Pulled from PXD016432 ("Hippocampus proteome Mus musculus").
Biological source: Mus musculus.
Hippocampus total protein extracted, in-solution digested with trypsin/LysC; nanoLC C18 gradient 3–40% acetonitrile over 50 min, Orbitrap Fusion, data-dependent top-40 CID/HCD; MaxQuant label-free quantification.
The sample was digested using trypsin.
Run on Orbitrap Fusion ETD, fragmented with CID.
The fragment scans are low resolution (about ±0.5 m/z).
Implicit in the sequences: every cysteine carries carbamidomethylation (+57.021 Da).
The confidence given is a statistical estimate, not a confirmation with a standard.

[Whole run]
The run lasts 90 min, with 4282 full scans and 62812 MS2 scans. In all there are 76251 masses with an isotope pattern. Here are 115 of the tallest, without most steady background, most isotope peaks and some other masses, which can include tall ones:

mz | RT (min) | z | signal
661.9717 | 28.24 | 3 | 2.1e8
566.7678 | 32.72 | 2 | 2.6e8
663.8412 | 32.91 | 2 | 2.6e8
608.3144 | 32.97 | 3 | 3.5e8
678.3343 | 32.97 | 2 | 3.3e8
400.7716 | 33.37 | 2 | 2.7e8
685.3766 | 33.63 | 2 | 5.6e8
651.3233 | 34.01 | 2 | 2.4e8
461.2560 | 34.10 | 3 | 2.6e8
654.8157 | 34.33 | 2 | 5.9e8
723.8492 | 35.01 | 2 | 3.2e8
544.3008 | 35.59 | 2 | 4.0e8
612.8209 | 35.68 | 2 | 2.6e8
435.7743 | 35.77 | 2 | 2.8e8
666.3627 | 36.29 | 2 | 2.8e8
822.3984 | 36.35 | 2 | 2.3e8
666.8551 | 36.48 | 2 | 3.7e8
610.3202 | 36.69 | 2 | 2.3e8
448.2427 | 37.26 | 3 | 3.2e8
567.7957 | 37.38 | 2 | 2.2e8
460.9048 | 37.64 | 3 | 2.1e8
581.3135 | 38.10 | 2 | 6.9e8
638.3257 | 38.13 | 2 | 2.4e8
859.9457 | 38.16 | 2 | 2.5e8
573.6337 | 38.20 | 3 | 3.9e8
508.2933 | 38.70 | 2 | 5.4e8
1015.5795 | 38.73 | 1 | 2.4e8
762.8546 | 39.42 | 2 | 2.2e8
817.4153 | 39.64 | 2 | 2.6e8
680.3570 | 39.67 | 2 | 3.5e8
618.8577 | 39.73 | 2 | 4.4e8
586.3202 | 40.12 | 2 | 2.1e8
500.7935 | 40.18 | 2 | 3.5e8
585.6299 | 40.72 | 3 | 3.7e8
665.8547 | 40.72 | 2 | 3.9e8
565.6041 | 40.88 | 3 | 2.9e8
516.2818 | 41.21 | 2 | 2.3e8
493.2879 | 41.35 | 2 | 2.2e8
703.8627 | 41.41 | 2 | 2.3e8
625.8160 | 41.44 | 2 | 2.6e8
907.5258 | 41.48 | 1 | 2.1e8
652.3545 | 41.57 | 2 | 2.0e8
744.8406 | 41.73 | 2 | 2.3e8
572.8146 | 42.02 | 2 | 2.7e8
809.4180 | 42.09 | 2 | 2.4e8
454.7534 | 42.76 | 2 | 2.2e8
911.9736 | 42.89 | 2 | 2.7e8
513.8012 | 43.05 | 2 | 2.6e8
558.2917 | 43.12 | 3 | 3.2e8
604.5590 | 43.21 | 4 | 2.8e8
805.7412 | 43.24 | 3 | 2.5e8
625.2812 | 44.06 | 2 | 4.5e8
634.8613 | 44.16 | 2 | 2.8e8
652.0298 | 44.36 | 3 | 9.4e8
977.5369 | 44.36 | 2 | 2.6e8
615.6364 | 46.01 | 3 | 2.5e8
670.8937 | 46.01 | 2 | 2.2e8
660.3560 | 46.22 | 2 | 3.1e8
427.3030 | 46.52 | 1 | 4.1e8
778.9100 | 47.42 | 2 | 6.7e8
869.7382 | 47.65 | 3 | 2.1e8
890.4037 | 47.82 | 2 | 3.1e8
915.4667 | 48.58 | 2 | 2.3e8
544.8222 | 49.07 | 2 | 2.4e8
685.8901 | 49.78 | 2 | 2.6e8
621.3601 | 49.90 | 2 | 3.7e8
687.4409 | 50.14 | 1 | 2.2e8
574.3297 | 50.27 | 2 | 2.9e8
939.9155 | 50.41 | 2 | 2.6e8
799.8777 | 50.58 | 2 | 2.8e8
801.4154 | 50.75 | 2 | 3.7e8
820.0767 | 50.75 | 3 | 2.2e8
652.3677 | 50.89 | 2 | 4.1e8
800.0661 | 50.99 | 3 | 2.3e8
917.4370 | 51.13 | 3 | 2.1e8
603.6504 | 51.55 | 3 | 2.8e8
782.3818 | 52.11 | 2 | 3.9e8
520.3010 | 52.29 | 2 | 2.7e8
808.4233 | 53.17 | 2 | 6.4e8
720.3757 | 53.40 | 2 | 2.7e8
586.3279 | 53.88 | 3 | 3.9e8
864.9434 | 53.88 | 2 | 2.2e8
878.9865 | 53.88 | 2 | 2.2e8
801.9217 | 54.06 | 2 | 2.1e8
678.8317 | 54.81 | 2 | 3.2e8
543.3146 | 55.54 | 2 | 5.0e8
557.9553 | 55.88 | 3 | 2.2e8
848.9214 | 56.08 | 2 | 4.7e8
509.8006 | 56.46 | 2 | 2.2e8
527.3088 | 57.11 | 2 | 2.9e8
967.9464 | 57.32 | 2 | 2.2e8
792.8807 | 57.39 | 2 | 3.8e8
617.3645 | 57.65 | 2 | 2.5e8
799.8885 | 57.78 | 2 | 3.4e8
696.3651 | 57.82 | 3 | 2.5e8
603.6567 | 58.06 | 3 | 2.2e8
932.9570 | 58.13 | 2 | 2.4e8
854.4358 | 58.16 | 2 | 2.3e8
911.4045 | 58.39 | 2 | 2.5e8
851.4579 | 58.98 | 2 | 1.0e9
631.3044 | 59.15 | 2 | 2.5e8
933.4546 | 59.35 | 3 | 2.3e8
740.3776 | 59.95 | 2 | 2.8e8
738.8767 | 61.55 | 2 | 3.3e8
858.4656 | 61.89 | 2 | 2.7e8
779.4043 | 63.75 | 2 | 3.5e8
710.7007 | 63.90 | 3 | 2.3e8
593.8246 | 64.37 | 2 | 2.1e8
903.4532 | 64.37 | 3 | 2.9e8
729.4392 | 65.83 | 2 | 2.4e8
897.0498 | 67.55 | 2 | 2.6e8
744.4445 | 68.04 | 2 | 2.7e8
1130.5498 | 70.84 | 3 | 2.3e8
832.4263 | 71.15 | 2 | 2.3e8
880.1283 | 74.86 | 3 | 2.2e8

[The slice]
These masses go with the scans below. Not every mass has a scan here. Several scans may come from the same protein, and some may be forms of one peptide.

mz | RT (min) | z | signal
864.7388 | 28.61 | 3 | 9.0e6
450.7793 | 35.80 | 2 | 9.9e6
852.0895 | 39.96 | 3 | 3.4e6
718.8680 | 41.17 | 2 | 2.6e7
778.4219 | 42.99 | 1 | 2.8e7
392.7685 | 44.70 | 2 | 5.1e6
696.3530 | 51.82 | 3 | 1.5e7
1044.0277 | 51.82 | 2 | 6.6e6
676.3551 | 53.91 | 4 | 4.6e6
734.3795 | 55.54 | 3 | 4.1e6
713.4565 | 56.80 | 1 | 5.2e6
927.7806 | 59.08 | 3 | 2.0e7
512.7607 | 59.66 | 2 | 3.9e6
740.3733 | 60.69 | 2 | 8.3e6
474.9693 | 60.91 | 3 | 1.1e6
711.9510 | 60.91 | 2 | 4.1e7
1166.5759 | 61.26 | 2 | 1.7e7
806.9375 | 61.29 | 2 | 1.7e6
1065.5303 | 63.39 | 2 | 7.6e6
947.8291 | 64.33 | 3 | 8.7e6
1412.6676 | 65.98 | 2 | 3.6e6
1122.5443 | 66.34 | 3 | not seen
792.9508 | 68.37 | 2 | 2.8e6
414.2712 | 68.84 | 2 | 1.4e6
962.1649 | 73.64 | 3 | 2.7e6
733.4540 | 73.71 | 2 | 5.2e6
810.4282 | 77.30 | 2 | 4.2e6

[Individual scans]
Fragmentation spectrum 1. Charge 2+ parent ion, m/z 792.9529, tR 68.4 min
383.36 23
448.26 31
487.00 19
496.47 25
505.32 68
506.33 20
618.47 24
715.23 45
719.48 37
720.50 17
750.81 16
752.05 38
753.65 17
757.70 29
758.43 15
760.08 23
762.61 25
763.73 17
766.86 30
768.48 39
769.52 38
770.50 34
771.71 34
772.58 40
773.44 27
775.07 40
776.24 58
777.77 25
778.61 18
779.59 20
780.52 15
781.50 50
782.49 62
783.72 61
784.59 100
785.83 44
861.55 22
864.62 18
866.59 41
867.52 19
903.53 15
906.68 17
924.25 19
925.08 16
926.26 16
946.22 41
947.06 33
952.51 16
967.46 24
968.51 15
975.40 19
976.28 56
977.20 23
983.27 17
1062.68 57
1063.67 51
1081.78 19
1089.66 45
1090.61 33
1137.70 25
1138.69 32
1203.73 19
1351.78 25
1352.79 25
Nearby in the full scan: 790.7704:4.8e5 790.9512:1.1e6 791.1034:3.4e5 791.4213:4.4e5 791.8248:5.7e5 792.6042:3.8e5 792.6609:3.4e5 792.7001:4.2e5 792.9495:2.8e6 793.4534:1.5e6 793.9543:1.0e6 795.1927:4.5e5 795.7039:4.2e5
Interpretation: (+43.01)-LLLINNAATLGDVSK (good)
Protein: Sepiapterin reductase (Spr, Q64105)
Peak annotations: 505.32 [y5]; 1062.68 [b10-H2O]; 715.23 [y14^2]; 1089.66 [y11]; 866.59 [b8]; 719.48 [y7]; 1090.61 [y11 iso1]; 448.26 [y4]; 1137.70 [b11]; 1352.79 [b13 iso1]; 1351.78 [b13]; 496.47 [b4]; 618.47 [y6]; 967.46 [b9]; 383.36 [b3]; 861.55 [y9]; 506.33 [y5 iso1]; 975.40 [y10]; 867.52 [b8 iso1]; 720.50 [y7 iso1]; 968.51 [b9 iso1]

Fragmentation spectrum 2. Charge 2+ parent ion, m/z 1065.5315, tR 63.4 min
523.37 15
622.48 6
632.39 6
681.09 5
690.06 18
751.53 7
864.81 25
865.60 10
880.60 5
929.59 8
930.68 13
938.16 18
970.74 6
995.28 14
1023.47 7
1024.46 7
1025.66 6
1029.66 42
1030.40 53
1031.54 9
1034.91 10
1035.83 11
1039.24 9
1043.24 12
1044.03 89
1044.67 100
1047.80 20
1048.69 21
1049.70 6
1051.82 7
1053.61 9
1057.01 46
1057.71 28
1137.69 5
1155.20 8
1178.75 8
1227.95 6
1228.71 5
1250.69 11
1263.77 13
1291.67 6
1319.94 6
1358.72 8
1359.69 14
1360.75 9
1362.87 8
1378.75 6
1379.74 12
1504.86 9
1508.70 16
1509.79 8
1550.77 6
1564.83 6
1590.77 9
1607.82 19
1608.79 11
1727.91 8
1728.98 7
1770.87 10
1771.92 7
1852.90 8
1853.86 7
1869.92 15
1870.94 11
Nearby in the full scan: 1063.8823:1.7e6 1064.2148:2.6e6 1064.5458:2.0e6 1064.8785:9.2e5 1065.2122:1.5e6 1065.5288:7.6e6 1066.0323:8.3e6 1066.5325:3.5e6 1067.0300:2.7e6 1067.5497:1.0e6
Interpretation: (+43.01)-FLYLGDDRNIEEVYVGGK (fair)
Protein: Guanine deaminase (Gda, Q9R111), if the peptide is right
Peak annotations: 1057.01 [precursor-H2O^2]; 1607.82 [b13]; 690.06 [y12^2]; 1508.70 [b12]; 1869.92 [b15]; 523.37 [y5]; 1263.77 [y11]; 1379.74 [b11]; 1250.69 [b10]; 1870.94 [b15 iso1]; 1608.79 [b13 iso1]; 1770.87 [b14]; 1590.77 [b13-NH3]; 1509.79 [b12 iso1]; 1852.90 [b15-NH3]; 1023.47 [b8]; 751.53 [y7]; 1771.92 [b14 iso1]; 1853.86 [b15-NH3 iso1]; 632.39 [y11^2]; 1378.75 [y12]; 970.74 [y17^2]; 1550.77 [y14]; 622.48 [y6]; 880.60 [y8]; 1137.69 [b9]; 681.09 [y12-H2O^2]

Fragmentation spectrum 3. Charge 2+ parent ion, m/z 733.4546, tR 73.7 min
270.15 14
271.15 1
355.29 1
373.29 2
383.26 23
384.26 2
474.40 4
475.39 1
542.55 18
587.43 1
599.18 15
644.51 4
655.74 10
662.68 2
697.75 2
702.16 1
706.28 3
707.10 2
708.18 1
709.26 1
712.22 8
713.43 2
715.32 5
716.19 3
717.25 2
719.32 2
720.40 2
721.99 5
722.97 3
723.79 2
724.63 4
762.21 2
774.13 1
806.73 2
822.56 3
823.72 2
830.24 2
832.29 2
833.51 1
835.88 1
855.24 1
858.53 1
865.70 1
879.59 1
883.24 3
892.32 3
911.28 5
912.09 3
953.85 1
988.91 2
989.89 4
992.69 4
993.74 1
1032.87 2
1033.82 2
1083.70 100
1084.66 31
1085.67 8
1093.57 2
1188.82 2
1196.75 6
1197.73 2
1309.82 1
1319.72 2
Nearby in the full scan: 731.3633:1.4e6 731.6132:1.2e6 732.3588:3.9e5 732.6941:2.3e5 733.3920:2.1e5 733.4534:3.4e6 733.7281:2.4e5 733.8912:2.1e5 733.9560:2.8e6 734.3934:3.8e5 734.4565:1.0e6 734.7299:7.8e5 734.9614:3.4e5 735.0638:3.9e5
Interpretation: (+43.01)-IIIPQDVGLTILK (good)
Protein: Heat shock 70 kDa protein 12A (Hspa12a, Q8K0U4)
Peak annotations: 1083.70 [y10]; 1084.66 [y10 iso1]; 383.26 [b3]; 542.55 [y10^2]; 599.18 [y11^2]; 270.15 [b2]; 655.74 [y12^2]; 1196.75 [y11]; 474.40 [y4]; 724.63 [precursor-H2O^2]; 992.69 [b9]; 644.51 [y6]; 822.56 [b7]; 1197.73 [y11 iso1]; 384.26 [b3 iso1]; 1188.82 [b11-H2O]; 1093.57 [b10]; 823.72 [b7 iso1]; 993.74 [b9 iso1]; 879.59 [b8]; 475.39 [y4 iso1]

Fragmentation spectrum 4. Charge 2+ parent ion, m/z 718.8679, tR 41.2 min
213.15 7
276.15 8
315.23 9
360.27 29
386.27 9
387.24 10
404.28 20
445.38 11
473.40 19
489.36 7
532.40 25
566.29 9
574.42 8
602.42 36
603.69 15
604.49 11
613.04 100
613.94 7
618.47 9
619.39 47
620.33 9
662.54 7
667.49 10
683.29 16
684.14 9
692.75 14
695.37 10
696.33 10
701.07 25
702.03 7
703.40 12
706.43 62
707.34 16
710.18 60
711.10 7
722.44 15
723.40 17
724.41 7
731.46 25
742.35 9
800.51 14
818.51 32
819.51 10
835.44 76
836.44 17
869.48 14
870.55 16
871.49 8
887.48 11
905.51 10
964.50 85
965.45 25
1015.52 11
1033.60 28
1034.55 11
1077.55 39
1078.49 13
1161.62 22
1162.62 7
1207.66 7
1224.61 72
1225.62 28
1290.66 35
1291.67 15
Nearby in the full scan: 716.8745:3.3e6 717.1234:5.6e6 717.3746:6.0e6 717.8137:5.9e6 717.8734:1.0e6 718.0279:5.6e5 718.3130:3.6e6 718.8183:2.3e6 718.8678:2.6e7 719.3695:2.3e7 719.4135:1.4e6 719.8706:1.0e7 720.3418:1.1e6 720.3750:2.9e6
Interpretation: IVFLEESSQQEK (firm)
Protein: Guanine deaminase (Gda, Q9R111)
Peak annotations: 613.04 [y10^2]; 964.50 [y8]; 835.44 [y7]; 1224.61 [y10]; 706.43 [y6]; 710.18 [precursor-H2O^2]; 619.39 [y5]; 1077.55 [y9]; 602.42 [b5]; 1290.66 [b11]; 818.51 [b7]; 360.27 [b3]; 1225.62 [y10 iso1]; 1033.60 [b9]; 532.40 [y4]; 965.45 [y8 iso1]; 731.46 [b6]; 1161.62 [b10]; 404.28 [y3]; 473.40 [b4]; 836.44 [y7 iso1]; 707.34 [y6 iso1]; 1291.67 [b11 iso1]; 800.51 [b7-H2O]; 1078.49 [y9 iso1]; 1015.52 [b9-H2O]; 887.48 [b8-H2O]; 1034.55 [b9 iso1]; 445.38 [a4]; 905.51 [b8]; 819.51 [b7 iso1]; 387.24 [y3-NH3]; 620.33 [y5 iso1]; 386.27 [y3-H2O]; 574.42 [a5]; 276.15 [y2]; 1162.62 [b10 iso1]; 1207.66 [y10-NH3]; 213.15 [b2]; 662.54 [y11^2]

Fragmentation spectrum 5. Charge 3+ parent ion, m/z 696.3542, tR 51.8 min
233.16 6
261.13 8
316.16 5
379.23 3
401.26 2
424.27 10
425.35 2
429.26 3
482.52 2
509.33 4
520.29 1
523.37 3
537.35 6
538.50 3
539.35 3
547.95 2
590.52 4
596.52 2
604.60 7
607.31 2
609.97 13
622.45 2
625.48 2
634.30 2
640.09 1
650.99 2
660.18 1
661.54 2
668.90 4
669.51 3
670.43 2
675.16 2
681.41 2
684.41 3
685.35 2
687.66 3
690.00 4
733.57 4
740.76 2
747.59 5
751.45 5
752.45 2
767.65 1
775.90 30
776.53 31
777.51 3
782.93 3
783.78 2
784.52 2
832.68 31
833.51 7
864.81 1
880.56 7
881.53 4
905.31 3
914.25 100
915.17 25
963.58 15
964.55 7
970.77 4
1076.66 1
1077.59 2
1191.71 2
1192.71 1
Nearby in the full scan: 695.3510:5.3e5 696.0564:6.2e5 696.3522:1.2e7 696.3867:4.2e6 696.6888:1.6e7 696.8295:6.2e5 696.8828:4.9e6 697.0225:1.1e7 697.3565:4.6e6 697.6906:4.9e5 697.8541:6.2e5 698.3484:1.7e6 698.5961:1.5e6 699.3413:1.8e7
Interpretation: FLYLGDDRNIEEVYVGGK (firm)
Protein: Guanine deaminase (Gda, Q9R111)
Peak annotations: 914.25 [y16^2 or b15^2]; 832.68 [y15^2]; 775.90 [y14^2]; 963.58 [b8-NH3]; 609.97 [y16^3]; 424.27 [b3]; 964.55 [b8-NH3 iso1]; 880.56 [y8]; 233.16 [a2]; 537.35 [b4]; 747.59 [y13^2]; 751.45 [y7]; 668.90 [b11^2]; 690.00 [y12^2]; 881.53 [y8 iso1]; 509.33 [a4]; 523.37 [y5]; 538.50 [b4 iso1]; 782.93 [b13^2]; 425.35 [b3 iso1]; 752.45 [y7 iso1]

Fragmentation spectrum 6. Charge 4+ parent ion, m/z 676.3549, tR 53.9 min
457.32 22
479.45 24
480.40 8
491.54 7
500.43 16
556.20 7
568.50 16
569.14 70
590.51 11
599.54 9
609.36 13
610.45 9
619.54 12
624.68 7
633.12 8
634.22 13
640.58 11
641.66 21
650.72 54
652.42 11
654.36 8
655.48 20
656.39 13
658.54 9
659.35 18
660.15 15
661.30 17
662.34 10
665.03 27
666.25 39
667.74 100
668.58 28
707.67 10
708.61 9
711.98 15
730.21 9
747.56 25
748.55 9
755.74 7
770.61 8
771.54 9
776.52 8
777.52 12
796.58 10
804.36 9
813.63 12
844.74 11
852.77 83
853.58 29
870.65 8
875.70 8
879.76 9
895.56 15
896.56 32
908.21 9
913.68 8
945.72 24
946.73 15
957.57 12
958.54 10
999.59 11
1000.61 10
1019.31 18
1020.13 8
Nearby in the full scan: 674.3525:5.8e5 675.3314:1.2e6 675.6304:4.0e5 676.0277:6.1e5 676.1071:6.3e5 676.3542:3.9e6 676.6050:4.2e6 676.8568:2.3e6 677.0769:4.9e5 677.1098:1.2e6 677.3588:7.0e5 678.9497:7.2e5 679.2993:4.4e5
Interpretation: K(+43.01)KGPLVFGEPIAASLGTDGTHYWSK (tentative) / (+43.01)-KKGPLVFGEPIAASLGTDGTHYWSK (speculative) / KK(+43.01)GPLVFGEPIAASLGTDGTHYWSK (speculative)
Localization is not certain.
Protein: Dihydropyrimidinase-related protein 1 (Crmp1, P97427), if the peptide is right
Peak annotations, taking the likeliest candidate: 852.77 [y16^2]; 666.25 [b6]; 747.56 [y14^2]; 945.72 [y18^2]; 1019.31 [y19^2]; 500.43 [b9^2]; 711.98 [y13^2]; 813.63 [b7]; 999.59 [b9]; 776.52 [b15^2]; 870.65 [b8]

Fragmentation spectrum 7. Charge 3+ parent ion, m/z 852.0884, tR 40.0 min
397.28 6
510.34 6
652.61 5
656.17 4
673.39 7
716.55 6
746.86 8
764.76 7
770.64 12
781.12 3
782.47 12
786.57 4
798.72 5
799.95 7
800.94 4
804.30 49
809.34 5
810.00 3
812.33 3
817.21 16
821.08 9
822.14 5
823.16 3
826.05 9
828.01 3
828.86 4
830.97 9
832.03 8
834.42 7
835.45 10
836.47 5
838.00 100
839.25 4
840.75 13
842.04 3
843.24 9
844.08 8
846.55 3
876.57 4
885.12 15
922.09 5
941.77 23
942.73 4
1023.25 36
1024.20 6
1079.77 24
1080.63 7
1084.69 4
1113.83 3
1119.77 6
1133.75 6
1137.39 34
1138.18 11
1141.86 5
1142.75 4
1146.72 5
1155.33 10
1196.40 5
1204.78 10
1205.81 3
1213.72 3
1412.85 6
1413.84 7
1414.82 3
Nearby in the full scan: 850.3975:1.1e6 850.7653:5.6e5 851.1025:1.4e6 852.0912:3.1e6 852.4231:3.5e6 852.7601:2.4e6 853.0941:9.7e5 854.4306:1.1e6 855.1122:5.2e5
Interpretation: (+43.01)-THDLYIQSHISENREEIEAVK (good)
Protein: Guanine deaminase (Gda, Q9R111)
Peak annotations: 804.30 [y20^3]; 1023.25 [y17^2]; 1137.39 [y19^2]; 1079.77 [y18^2]; 941.77 [y16^2]; 817.21 [y7]; 885.12 [y15^2]; 770.64 [b19^3]; 782.47 [b13-H2O^2]; 1155.33 [b19^2]; 1204.78 [b20^2]; 821.08 [y14^2]

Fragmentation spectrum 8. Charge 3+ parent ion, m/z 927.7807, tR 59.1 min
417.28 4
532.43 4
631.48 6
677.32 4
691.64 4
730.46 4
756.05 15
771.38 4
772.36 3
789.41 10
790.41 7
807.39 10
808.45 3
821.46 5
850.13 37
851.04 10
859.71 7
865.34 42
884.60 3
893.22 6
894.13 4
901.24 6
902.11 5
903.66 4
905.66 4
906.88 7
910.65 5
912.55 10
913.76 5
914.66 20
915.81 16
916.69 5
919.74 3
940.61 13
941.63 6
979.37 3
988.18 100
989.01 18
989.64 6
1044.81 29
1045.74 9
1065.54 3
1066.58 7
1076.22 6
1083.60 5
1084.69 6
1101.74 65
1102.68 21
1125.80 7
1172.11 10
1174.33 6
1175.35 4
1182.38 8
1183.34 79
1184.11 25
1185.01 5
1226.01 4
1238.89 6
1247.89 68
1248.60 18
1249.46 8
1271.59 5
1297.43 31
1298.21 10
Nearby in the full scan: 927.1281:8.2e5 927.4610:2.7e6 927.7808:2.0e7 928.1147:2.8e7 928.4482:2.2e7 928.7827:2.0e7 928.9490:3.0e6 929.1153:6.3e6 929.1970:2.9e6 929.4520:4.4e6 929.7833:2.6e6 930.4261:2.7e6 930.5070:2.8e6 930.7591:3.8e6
Interpretation: STVEYNIFEGMECHGSPLVVISQGK (firm)
Protein: Dihydropyrimidinase-related protein 1 (Crmp1, P97427)
Peak annotations: 988.18 [y18^2]; 1183.34 [y21^2]; 1247.89 [y22^2]; 1101.74 [y20^2]; 865.34 [y23^3]; 850.13 [y16^2]; 1297.43 [y23^2]; 1044.81 [y19^2]; 914.66 [y17^2]; 756.05 [y14^2]; 940.61 [y9]; 807.39 [b7]; 789.41 [b7-H2O or y21^3]; 912.55 [b16-H2O^2]; 1076.22 [b19^2]; 941.63 [y9 iso1]; 631.48 [y6]; 1084.69 [y11]; 1083.60 [b9]; 821.46 [y15^2]; 1271.59 [b11]; 532.43 [y5]; 730.46 [y7]; 417.28 [b4]; 677.32 [b6-NH3]; 808.45 [b7 iso1]; 1065.54 [b9-H2O]

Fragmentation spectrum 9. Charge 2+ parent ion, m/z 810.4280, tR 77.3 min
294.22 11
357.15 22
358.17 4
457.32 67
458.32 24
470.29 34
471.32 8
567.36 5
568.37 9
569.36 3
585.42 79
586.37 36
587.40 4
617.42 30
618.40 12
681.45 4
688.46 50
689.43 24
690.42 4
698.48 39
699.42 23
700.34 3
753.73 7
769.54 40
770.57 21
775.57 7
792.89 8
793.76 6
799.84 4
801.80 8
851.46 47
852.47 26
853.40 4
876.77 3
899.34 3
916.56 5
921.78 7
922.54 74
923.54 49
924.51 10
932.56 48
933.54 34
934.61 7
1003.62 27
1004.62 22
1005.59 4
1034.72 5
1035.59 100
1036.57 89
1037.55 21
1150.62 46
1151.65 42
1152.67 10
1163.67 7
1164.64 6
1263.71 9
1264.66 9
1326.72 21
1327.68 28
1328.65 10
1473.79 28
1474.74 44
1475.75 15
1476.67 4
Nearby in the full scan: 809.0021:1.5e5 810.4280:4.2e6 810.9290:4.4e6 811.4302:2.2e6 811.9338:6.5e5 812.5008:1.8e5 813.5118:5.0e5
Interpretation: (+43.01)-ALEIFAYALQYFK (good)
Protein: Heat shock 70 kDa protein 12A (Hspa12a, Q8K0U4)
Peak annotations: 1035.59 [b9]; 585.42 [y4]; 922.54 [b8]; 457.32 [y3]; 688.46 [b6]; 923.54 [b8 iso1]; 932.56 [y7]; 851.46 [b7]; 1150.62 [y9]; 769.54 [y6]; 698.48 [y5]; 586.37 [y4 iso1]; 933.54 [y7 iso1]; 470.29 [b4]; 617.42 [b5]; 1473.79 [b12]; 1003.62 [y8]; 852.47 [b7 iso1]; 458.32 [y3 iso1]; 689.43 [b6 iso1]; 699.42 [y5 iso1]; 357.15 [b3]; 770.57 [y6 iso1]; 1326.72 [b11]; 618.40 [b5 iso1]; 294.22 [y2]; 568.37 [y4-NH3]; 1263.71 [y10]; 801.80 [precursor-H2O^2]; 471.32 [b4 iso1]; 1163.67 [b10]; 753.73 [y12^2]; 1164.64 [b10 iso1]; 567.36 [y4-H2O]; 681.45 [y5-NH3]; 358.17 [b3 iso1]; 569.36 [y4-NH3 iso1]

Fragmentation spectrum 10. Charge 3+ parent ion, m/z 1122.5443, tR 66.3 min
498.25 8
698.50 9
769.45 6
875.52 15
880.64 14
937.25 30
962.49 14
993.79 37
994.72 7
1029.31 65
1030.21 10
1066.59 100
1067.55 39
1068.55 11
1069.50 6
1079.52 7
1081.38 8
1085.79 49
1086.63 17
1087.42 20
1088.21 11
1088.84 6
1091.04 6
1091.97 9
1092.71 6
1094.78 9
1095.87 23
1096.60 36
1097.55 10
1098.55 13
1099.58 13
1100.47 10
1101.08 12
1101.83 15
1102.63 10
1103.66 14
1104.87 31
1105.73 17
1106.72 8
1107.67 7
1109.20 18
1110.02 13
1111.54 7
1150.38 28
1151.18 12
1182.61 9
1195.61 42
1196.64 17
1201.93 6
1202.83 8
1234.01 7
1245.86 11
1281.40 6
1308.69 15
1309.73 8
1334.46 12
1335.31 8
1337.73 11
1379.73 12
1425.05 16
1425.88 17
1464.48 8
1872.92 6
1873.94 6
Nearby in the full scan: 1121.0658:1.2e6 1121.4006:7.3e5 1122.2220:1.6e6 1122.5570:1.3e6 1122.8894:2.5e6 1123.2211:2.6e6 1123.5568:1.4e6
Interpretation: EAAYQAGLASPEN(+0.98)SEQLIIALEPEAASIYCR (tentative) / EAAYQAGLASPENSEQ(+0.98)LIIALEPEAASIYCR (speculative) / EAAYQAGLASPENSEQLIIALEPEAASIYCR selected as M+1 (speculative)
Protein: Heat shock 70 kDa protein 12A (Hspa12a, Q8K0U4), if the peptide is right
Peak annotations, taking the likeliest candidate: 1066.59 [y9]; 1029.31 [b20^2]; 1085.79 [b21^2]; 1195.61 [y10]; 1067.55 [y9 iso1]; 993.79 [b19^2]; 1196.64 [y10 iso1]; 1425.88 [b28-H2O^2]; 875.52 [b9]; 1308.69 [y11]; 962.49 [b10]; 1379.73 [y12]; 698.50 [y5]; 498.25 [y3]; 1202.83 [y21^2]; 1309.73 [y11 iso1]; 1873.94 [b18]; 769.45 [y6]

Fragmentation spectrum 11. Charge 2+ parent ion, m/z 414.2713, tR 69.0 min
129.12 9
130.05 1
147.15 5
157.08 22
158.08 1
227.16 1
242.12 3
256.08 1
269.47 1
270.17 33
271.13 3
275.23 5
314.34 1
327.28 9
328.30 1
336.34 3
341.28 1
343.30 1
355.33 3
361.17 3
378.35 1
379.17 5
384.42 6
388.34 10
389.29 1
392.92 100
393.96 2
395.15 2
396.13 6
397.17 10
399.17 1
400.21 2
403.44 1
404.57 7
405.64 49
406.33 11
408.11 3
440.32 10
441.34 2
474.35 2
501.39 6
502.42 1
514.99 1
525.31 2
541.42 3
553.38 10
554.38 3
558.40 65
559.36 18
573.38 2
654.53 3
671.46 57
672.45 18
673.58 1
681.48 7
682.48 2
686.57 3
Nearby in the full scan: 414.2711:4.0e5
Interpretation: (+43.01)-LLGLLQK (fair)
Protein: Sepiapterin reductase (Spr, Q64105), if the peptide is right
Peak annotations: 558.40 [y5]; 671.46 [y6]; 405.64 [precursor-H2O^2]; 270.17 [b2]; 157.08 [b1]; 559.36 [y5 iso1]; 672.45 [y6 iso1]; 440.32 [b4]; 388.34 [y3]; 553.38 [b5]; 129.12 [a1 or y1-H2O]; 327.28 [b3]; 681.48 [b6]; 501.39 [y4]; 147.15 [y1]; 275.23 [y2]; 654.53 [y6-NH3]; 336.34 [y6^2]; 554.38 [b5 iso1]; 541.42 [y5-NH3]; 441.34 [b4 iso1]; 682.48 [b6 iso1]; 502.42 [y4 iso1]; 389.29 [y3 iso1]

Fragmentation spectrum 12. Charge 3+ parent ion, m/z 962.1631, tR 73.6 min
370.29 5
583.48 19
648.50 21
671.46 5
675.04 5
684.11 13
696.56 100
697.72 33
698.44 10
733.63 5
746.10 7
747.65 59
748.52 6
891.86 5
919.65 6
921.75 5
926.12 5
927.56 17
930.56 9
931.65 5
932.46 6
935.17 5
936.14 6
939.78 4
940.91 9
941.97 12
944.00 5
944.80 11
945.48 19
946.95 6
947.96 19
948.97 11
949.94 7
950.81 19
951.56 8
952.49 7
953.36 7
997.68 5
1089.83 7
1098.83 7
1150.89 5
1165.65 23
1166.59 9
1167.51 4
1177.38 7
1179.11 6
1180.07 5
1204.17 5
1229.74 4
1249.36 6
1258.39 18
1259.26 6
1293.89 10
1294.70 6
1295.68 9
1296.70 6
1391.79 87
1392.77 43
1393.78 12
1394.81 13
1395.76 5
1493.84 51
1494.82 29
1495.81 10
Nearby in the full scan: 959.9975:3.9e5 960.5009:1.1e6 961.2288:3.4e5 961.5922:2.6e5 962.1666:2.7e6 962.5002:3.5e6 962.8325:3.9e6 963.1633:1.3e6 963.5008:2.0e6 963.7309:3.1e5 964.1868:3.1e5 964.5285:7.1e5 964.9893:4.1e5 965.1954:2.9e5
Interpretation: (+43.01)-AALAGGTTMIIDHVVPEPGSSLLTSFEK (speculative)
Protein: Dihydropyrimidinase-related protein 1 (Crmp1, P97427), if the peptide is right
Peak annotations: 696.56 [y13^2]; 1391.79 [y13]; 747.65 [b15^2]; 1493.84 [b15]; 1392.77 [y13 iso1]; 1494.82 [b15 iso1]; 1165.65 [y11]; 648.50 [b13^2]; 583.48 [y11^2]; 1258.39 [y24^2]; 1394.81 [b14]; 1293.89 [y25^2]; 1166.59 [y11 iso1]; 930.56 [b10]; 1295.68 [b13]; 746.10 [y14^2]; 1296.70 [b13 iso1]; 1395.76 [b14 iso1]; 370.29 [b4]; 921.75 [y17^2]; 931.65 [b10 iso1]; 1150.89 [y21^2]; 1229.74 [y23^2]

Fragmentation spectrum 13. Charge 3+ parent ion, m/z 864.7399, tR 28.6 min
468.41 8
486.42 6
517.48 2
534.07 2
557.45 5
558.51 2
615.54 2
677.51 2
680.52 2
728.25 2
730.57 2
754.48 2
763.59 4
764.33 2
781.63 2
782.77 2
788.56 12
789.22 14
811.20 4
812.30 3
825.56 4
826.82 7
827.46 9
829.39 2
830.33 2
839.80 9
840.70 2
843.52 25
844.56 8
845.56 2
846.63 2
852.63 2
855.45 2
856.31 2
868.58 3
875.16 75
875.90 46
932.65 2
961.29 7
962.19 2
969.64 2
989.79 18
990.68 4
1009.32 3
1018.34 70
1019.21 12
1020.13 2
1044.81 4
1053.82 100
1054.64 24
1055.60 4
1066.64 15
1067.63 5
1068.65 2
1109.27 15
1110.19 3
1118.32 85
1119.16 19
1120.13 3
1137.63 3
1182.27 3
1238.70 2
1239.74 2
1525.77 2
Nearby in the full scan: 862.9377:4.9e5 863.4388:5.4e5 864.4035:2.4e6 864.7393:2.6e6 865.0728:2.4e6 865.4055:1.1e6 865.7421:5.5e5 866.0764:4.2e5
Interpretation: (+43.01)-ADKEAGGGDAGPRETAPTSTYSSPAR (fair)
Protein: Heat shock 70 kDa protein 12A (Hspa12a, Q8K0U4), if the peptide is right
Peak annotations: 1053.82 [y22^2]; 1118.32 [y23^2]; 875.16 [y17^2]; 1018.34 [y21^2]; 989.79 [y20^2]; 1066.64 [y10]; 1109.27 [y23-H2O^2]; 788.56 [y24^3]; 839.80 [y16^2]; 827.46 [b9-NH3]; 826.82 [y25^3]; 961.29 [y19^2]; 1067.63 [y10 iso1]; 811.20 [y15^2]; 1137.63 [y11]; 868.58 [y8]; 1182.27 [y24^2]; 932.65 [y18^2]; 1238.70 [y12]; 969.64 [y9]; 680.52 [y6]; 1239.74 [y12 iso1]

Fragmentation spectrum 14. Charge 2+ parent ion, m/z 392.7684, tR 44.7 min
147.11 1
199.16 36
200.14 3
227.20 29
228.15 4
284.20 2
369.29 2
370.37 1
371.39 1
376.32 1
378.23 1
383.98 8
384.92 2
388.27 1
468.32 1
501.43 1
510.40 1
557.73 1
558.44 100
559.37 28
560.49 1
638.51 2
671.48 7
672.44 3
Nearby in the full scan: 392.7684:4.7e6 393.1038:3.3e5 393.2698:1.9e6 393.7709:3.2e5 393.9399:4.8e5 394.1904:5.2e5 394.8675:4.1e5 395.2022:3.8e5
Interpretation: LLGLLQK (firm)
Protein: Sepiapterin reductase (Spr, Q64105)
Peak annotations: 558.44 [y5]; 199.16 [a2]; 227.20 [b2]; 559.37 [y5 iso1]; 383.98 [precursor-H2O^2]; 671.48 [y6]; 672.44 [y6 iso1]; 369.29 [a4]; 284.20 [b3]; 388.27 [y3]; 147.11 [y1]; 510.40 [b5]

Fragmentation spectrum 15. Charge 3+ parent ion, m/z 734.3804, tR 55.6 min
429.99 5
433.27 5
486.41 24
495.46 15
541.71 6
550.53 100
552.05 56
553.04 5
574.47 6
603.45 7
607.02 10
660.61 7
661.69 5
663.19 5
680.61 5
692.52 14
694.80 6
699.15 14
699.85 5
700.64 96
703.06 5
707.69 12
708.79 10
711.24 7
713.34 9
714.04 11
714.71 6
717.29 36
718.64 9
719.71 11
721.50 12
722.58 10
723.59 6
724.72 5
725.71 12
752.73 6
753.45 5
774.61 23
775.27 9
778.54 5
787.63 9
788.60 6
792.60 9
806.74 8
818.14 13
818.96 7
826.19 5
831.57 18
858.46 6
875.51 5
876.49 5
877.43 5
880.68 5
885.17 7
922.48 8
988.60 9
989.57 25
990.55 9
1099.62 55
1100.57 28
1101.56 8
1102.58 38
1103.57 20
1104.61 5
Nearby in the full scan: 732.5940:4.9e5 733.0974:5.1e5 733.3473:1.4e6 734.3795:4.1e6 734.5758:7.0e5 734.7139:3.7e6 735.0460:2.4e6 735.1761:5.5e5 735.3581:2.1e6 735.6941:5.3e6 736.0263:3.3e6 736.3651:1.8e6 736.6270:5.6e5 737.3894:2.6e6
Interpretation: (+43.01)-AVGKDNFTLIPEGVNGIEER (speculative)
Protein: Dihydropyrimidinase-related protein 1 (Crmp1, P97427) (or a close relative), if the peptide is right
Peak annotations: 550.53 [y10^2]; 552.05 [b10^2]; 1099.62 [y10]; 1102.58 [b10]; 717.29 [y6]; 1100.57 [y10 iso1]; 989.57 [b9]; 1103.57 [b10 iso1]; 495.46 [b9^2]; 714.04 [y13^2]; 607.02 [y11^2]; 990.55 [b9 iso1]; 775.27 [b7]; 787.63 [y14^2]; 885.17 [b17^2]; 603.45 [y5]; 858.46 [b8-H2O]; 433.27 [y3]

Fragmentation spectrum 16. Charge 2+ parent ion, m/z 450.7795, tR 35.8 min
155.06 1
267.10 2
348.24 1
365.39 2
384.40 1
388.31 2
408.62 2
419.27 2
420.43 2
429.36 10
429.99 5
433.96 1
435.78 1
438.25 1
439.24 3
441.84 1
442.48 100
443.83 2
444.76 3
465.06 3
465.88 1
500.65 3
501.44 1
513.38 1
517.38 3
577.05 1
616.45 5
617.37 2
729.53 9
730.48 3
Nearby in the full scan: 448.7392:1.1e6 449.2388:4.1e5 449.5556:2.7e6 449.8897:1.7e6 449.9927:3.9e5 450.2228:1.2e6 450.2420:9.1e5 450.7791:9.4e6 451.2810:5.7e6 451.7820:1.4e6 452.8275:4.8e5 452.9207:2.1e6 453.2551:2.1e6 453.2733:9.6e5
Interpretation: (+43.01)-KLVEQLK (good)
Protein: Guanine nucleotide-binding protein G(I)/G(S)/G(O) subunit gamma-2 (Gng2, P63213) (or a close relative)
Peak annotations: 729.53 [y6]; 616.45 [y5]; 517.38 [y4]; 730.48 [y6 iso1]; 388.31 [y3]; 617.37 [y5 iso1]

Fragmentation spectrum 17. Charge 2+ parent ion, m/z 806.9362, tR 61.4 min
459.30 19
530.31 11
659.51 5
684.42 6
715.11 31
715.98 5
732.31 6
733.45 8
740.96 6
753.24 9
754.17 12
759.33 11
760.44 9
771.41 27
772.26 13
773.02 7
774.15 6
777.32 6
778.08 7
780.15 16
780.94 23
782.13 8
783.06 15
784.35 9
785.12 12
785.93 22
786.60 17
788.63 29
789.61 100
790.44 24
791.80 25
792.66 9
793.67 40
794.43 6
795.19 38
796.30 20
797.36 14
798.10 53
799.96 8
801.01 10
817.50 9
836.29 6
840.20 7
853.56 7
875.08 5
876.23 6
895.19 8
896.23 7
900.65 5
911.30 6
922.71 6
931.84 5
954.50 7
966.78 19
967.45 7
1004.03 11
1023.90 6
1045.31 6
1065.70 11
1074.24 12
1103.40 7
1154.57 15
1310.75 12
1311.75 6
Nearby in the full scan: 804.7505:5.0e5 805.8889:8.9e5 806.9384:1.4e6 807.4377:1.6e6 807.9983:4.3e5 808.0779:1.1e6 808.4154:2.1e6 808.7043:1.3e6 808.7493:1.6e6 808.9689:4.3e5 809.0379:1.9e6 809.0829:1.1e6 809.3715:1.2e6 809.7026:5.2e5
Interpretation: (+43.01)-VVLAAADLGTEAGVQR (tentative)
Protein: Sepiapterin reductase (Spr, Q64105), if the peptide is right
Peak annotations: 798.10 [precursor-H2O^2]; 459.30 [y4]; 1154.57 [b12]; 1310.75 [b14]; 530.31 [y5]; 1065.70 [b11-H2O]; 817.50 [y8]; 853.56 [b9]; 954.50 [b10]; 1311.75 [b14 iso1]; 659.51 [y6]

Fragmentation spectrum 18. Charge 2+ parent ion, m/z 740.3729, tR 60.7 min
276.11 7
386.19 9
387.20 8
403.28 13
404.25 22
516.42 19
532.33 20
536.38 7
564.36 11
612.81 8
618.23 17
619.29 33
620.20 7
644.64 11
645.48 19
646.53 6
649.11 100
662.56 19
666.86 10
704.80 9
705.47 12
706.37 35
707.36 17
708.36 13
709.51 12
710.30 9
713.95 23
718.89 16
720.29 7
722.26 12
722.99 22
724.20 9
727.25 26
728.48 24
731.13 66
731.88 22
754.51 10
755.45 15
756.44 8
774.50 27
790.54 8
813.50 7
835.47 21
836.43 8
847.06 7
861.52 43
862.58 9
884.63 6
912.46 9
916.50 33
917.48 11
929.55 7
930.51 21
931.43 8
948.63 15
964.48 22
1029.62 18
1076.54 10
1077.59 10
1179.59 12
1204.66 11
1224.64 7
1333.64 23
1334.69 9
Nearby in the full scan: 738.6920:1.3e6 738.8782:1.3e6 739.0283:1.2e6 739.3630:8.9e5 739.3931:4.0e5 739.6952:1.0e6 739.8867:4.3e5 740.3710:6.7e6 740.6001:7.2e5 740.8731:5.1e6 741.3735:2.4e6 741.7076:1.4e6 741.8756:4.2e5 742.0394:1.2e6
Relative to scan 4, the neutral mass is about 43.01 Da heavier. The peaks in common include scan 4's y5, y6, y7, y8, y9, y10, y10^2 and y11^2. Moved by the same mass: scan 4's b3 to 403.28, b4 to 516.42, b5 to 645.48, b6 to 774.50, b7 to 861.52.
Interpretation: (+43.01)-IVFLEESSQQEK (good)
Protein: Guanine deaminase (Gda, Q9R111)
Peak annotations: 731.13 [precursor-H2O^2]; 861.52 [b7]; 706.37 [y6]; 619.29 [y5]; 774.50 [b6]; 1333.64 [b11]; 404.25 [y3]; 964.48 [y8]; 930.51 [b8-H2O]; 835.47 [y7]; 532.33 [y4]; 662.56 [y11^2]; 516.42 [b4]; 645.48 [b5]; 707.36 [y6 iso1]; 948.63 [b8]; 403.28 [b3]; 1204.66 [b10]; 1076.54 [b9]; 1077.59 [y9]; 1334.69 [b11 iso1]; 862.58 [b7 iso1]; 931.43 [b8-H2O iso1]; 836.43 [y7 iso1]; 612.81 [y10^2]; 1224.64 [y10]; 620.20 [y5 iso1]; 276.11 [y2]; 646.53 [b5 iso1]

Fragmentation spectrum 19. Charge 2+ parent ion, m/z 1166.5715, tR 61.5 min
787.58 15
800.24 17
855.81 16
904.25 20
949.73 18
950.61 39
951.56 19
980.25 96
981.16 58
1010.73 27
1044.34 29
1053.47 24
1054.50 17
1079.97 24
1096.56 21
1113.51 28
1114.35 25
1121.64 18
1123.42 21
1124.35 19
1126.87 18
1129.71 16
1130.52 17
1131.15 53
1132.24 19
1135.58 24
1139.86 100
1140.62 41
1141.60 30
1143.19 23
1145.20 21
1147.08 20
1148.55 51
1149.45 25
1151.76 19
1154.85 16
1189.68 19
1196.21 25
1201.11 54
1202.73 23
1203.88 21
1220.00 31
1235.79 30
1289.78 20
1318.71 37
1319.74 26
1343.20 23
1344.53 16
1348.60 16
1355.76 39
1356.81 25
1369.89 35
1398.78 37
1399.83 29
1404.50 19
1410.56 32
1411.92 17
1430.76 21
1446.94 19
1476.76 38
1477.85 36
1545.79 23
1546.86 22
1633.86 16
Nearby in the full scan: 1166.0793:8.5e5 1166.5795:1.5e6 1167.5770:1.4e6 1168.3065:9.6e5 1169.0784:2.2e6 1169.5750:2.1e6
Interpretation: IINDDQSFYADVYLEDGLIK selected as M+1 (tentative)
Protein: Dihydropyrimidinase-related protein 1 (Crmp1, P97427), if the peptide is right
Peak annotations: 950.61 [y8]; 1398.78 [y12]; 1235.79 [y11]; 1399.83 [y12 iso1]; 1545.79 [y13]; 1546.86 [y13 iso1]; 1096.56 [b9]; 951.56 [y8 iso1]; 787.58 [y7]

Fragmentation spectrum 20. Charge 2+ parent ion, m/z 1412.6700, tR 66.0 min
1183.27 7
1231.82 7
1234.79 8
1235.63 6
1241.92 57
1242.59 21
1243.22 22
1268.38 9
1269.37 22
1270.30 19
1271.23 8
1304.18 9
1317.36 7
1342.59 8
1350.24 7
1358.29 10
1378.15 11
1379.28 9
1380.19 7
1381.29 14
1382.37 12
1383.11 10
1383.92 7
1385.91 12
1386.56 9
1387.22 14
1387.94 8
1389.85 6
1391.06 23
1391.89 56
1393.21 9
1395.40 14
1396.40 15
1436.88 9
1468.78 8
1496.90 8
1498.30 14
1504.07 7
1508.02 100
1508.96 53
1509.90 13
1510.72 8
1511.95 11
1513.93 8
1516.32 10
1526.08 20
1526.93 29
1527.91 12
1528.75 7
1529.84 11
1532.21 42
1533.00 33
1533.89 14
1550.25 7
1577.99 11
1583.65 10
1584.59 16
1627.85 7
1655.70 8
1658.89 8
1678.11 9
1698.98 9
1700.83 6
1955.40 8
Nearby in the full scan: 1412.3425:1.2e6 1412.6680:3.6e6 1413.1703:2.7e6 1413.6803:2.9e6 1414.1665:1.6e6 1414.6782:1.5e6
Interpretation: STVEYNIFEGMECHGSPLVVISQGK(+43.01) (speculative) / (+43.01)-STVEYNIFEGMECHGSPLVVISQGK (speculative)
Localization is not certain.
Protein: Dihydropyrimidinase-related protein 1 (Crmp1, P97427), if the peptide is right
Peak annotations, taking the likeliest candidate: 1269.37 [y22^2]

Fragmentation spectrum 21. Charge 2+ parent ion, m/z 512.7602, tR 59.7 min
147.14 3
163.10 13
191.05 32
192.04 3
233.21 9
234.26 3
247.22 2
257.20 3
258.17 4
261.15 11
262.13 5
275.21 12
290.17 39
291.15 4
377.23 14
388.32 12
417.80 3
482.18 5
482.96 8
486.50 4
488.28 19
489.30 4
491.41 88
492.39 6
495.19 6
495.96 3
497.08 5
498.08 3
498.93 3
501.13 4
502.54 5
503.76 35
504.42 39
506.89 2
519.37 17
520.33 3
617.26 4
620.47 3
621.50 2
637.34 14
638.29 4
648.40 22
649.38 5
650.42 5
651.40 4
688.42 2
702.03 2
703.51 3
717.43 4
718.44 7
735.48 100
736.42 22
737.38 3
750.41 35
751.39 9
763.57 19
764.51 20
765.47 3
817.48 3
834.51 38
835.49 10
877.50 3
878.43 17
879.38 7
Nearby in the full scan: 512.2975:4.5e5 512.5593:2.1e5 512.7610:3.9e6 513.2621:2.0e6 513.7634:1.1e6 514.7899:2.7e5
Interpretation: (+43.01)-FVSEMLQK (good)
Protein: Guanine deaminase (Gda, Q9R111)
Peak annotations: 735.48 [y6]; 290.17 [b2]; 834.51 [y7]; 750.41 [b6]; 503.76 [precursor-H2O^2]; 191.05 [b1]; 736.42 [y6 iso1]; 648.40 [y5]; 488.28 [b4-H2O]; 519.37 [y4]; 878.43 [b7]; 377.23 [b3]; 637.34 [b5]; 163.10 [a1]; 275.21 [y2]; 388.32 [y3]; 835.49 [y7 iso1]; 751.39 [b6 iso1]; 879.38 [b7 iso1]; 718.44 [y6-NH3]; 649.38 [y5 iso1]; 489.30 [b4-H2O iso1]; 258.17 [y2-NH3]; 717.43 [y6-H2O]; 638.29 [b5 iso1]; 520.33 [y4 iso1]; 417.80 [y7^2]; 817.48 [y7-NH3]; 257.20 [y2-H2O]; 147.14 [y1]

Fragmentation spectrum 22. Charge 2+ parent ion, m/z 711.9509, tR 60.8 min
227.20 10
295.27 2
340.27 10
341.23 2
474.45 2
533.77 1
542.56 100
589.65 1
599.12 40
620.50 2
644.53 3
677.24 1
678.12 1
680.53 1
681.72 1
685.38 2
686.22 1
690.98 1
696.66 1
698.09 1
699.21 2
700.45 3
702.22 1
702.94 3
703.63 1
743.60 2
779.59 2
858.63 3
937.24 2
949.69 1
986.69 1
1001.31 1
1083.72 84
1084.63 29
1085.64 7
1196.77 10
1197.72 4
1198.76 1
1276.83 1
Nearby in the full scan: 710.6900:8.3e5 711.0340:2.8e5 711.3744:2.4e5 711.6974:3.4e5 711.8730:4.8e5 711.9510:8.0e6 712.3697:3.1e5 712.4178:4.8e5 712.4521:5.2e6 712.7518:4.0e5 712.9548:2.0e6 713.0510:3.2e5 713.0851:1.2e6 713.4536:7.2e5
Compared with scan 3, the neutral mass is about 43.01 Da lighter. Recurring here: scan 3's y4, y6, y10, y10^2, y11 and y11^2. Shifted by that mass: scan 3's b2 to 227.20, b3 to 340.27, b7 to 779.59, b9 to 949.69.
Interpretation: IIIPQDVGLTILK (firm)
Protein: Heat shock 70 kDa protein 12A (Hspa12a, Q8K0U4)
Peak annotations: 542.56 [y10^2]; 1083.72 [y10]; 599.12 [y11^2]; 1084.63 [y10 iso1]; 1196.77 [y11]; 227.20 [b2]; 340.27 [b3]; 1197.72 [y11 iso1]; 644.53 [y6]; 702.94 [precursor-H2O^2]; 858.63 [y8]; 779.59 [b7]; 474.45 [y4]; 949.69 [b9]; 680.53 [b6]; 1276.83 [b12]

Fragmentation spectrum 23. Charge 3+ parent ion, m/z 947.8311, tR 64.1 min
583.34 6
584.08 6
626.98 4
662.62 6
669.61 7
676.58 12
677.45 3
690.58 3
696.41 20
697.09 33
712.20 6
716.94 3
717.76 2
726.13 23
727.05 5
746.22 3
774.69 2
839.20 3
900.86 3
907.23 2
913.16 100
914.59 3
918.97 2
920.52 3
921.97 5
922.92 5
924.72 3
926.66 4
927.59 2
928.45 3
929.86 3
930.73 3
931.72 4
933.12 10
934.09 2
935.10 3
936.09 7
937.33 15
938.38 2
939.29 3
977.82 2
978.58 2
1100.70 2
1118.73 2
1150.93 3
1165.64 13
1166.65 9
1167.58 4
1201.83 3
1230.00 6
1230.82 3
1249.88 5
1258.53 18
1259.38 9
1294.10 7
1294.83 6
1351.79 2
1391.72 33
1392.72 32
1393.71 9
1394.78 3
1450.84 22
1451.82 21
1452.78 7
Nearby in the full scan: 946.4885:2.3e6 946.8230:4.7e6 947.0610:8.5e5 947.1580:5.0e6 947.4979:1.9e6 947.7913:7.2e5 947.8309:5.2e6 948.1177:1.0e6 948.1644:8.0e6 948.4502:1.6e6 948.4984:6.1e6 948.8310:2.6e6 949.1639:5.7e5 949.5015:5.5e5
Interpretation: AALAGGTTMIIDHVVPEPGSSLLTSFEK (good)
Protein: Dihydropyrimidinase-related protein 1 (Crmp1, P97427)
Peak annotations: 1391.72 [y13]; 1392.72 [y13 iso1]; 726.13 [b15^2]; 1450.84 [b15]; 1451.82 [b15 iso1]; 696.41 [y13^2]; 1258.53 [y24^2]; 1165.64 [y11]; 676.58 [b14^2]; 1294.83 [y12]; 1351.79 [b14]

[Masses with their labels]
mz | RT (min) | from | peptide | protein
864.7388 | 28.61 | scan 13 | (+43.01)-ADKEAGGGDAGPRETAPTSTYSSPAR (uncertain) | Hspa12a, if the peptide is right
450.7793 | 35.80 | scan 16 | (+43.01)-KLVEQLK | Gng2 (or a close relative)
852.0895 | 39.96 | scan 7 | (+43.01)-THDLYIQSHISENREEIEAVK | Gda
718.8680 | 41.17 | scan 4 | IVFLEESSQQEK | Gda
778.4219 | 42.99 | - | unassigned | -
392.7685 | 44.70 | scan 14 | LLGLLQK | Spr
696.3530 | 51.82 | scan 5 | FLYLGDDRNIEEVYVGGK | Gda
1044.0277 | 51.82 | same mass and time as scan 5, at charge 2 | FLYLGDDRNIEEVYVGGK | Gda
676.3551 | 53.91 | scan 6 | K(+43.01)KGPLVFGEPIAASLGTDGTHYWSK (only a guess) | Crmp1, if the peptide is right
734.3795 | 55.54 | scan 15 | (+43.01)-AVGKDNFTLIPEGVNGIEER (only a guess) | Crmp1 (or a close relative), if the peptide is right
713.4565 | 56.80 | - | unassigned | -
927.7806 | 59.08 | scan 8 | STVEYNIFEGMECHGSPLVVISQGK | Crmp1
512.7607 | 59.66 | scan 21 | (+43.01)-FVSEMLQK | Gda
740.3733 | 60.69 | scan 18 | (+43.01)-IVFLEESSQQEK | Gda
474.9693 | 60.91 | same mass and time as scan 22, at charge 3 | IIIPQDVGLTILK | Hspa12a
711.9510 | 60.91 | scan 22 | IIIPQDVGLTILK | Hspa12a
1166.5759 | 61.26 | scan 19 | IINDDQSFYADVYLEDGLIK selected as M+1 (only a guess) | Crmp1, if the peptide is right
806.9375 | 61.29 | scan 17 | (+43.01)-VVLAAADLGTEAGVQR (only a guess) | Spr, if the peptide is right
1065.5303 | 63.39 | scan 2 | (+43.01)-FLYLGDDRNIEEVYVGGK (uncertain) | Gda, if the peptide is right
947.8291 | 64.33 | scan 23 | AALAGGTTMIIDHVVPEPGSSLLTSFEK | Crmp1
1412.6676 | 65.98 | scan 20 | STVEYNIFEGMECHGSPLVVISQGK(+43.01) (only a guess) | Crmp1, if the peptide is right
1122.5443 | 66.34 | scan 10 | EAAYQAGLASPEN(+0.98)SEQLIIALEPEAASIYCR (only a guess) | Hspa12a, if the peptide is right
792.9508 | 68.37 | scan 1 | (+43.01)-LLLINNAATLGDVSK | Spr
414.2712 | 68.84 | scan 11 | (+43.01)-LLGLLQK (uncertain) | Spr, if the peptide is right
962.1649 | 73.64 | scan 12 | (+43.01)-AALAGGTTMIIDHVVPEPGSSLLTSFEK (only a guess) | Crmp1, if the peptide is right
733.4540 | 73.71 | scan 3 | (+43.01)-IIIPQDVGLTILK | Hspa12a
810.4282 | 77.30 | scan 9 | (+43.01)-ALEIFAYALQYFK | Hspa12a

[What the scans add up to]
- Scans 1 and 14: 2 peptides of Sepiapterin reductase (Spr, Q64105). These scans cover residues 96-110 and 242-248 of its 261 residues. Scans 11 and 17 may belong here too.
- Scans 3, 9 and 22: 2 peptides of Heat shock 70 kDa protein 12A (Hspa12a, Q8K0U4). These scans cover residues 165-177 and 504-516 of its 675 residues. Scans 10 and 13 may belong here too.
- Scans 4, 5, 7, 18 and 21: 4 peptides of Guanine deaminase (Gda, Q9R111). These scans cover residues 42-53, 194-201, 232-252 and 428-445 of its 454 residues. Scan 2 may belong here too.
- Scans 8 and 23: 2 peptides of Dihydropyrimidinase-related protein 1 (Crmp1, P97427). These scans cover residues 95-122 and 427-451 of its 572 residues. Scans 6, 12, 15, 19 and 20 may belong here too.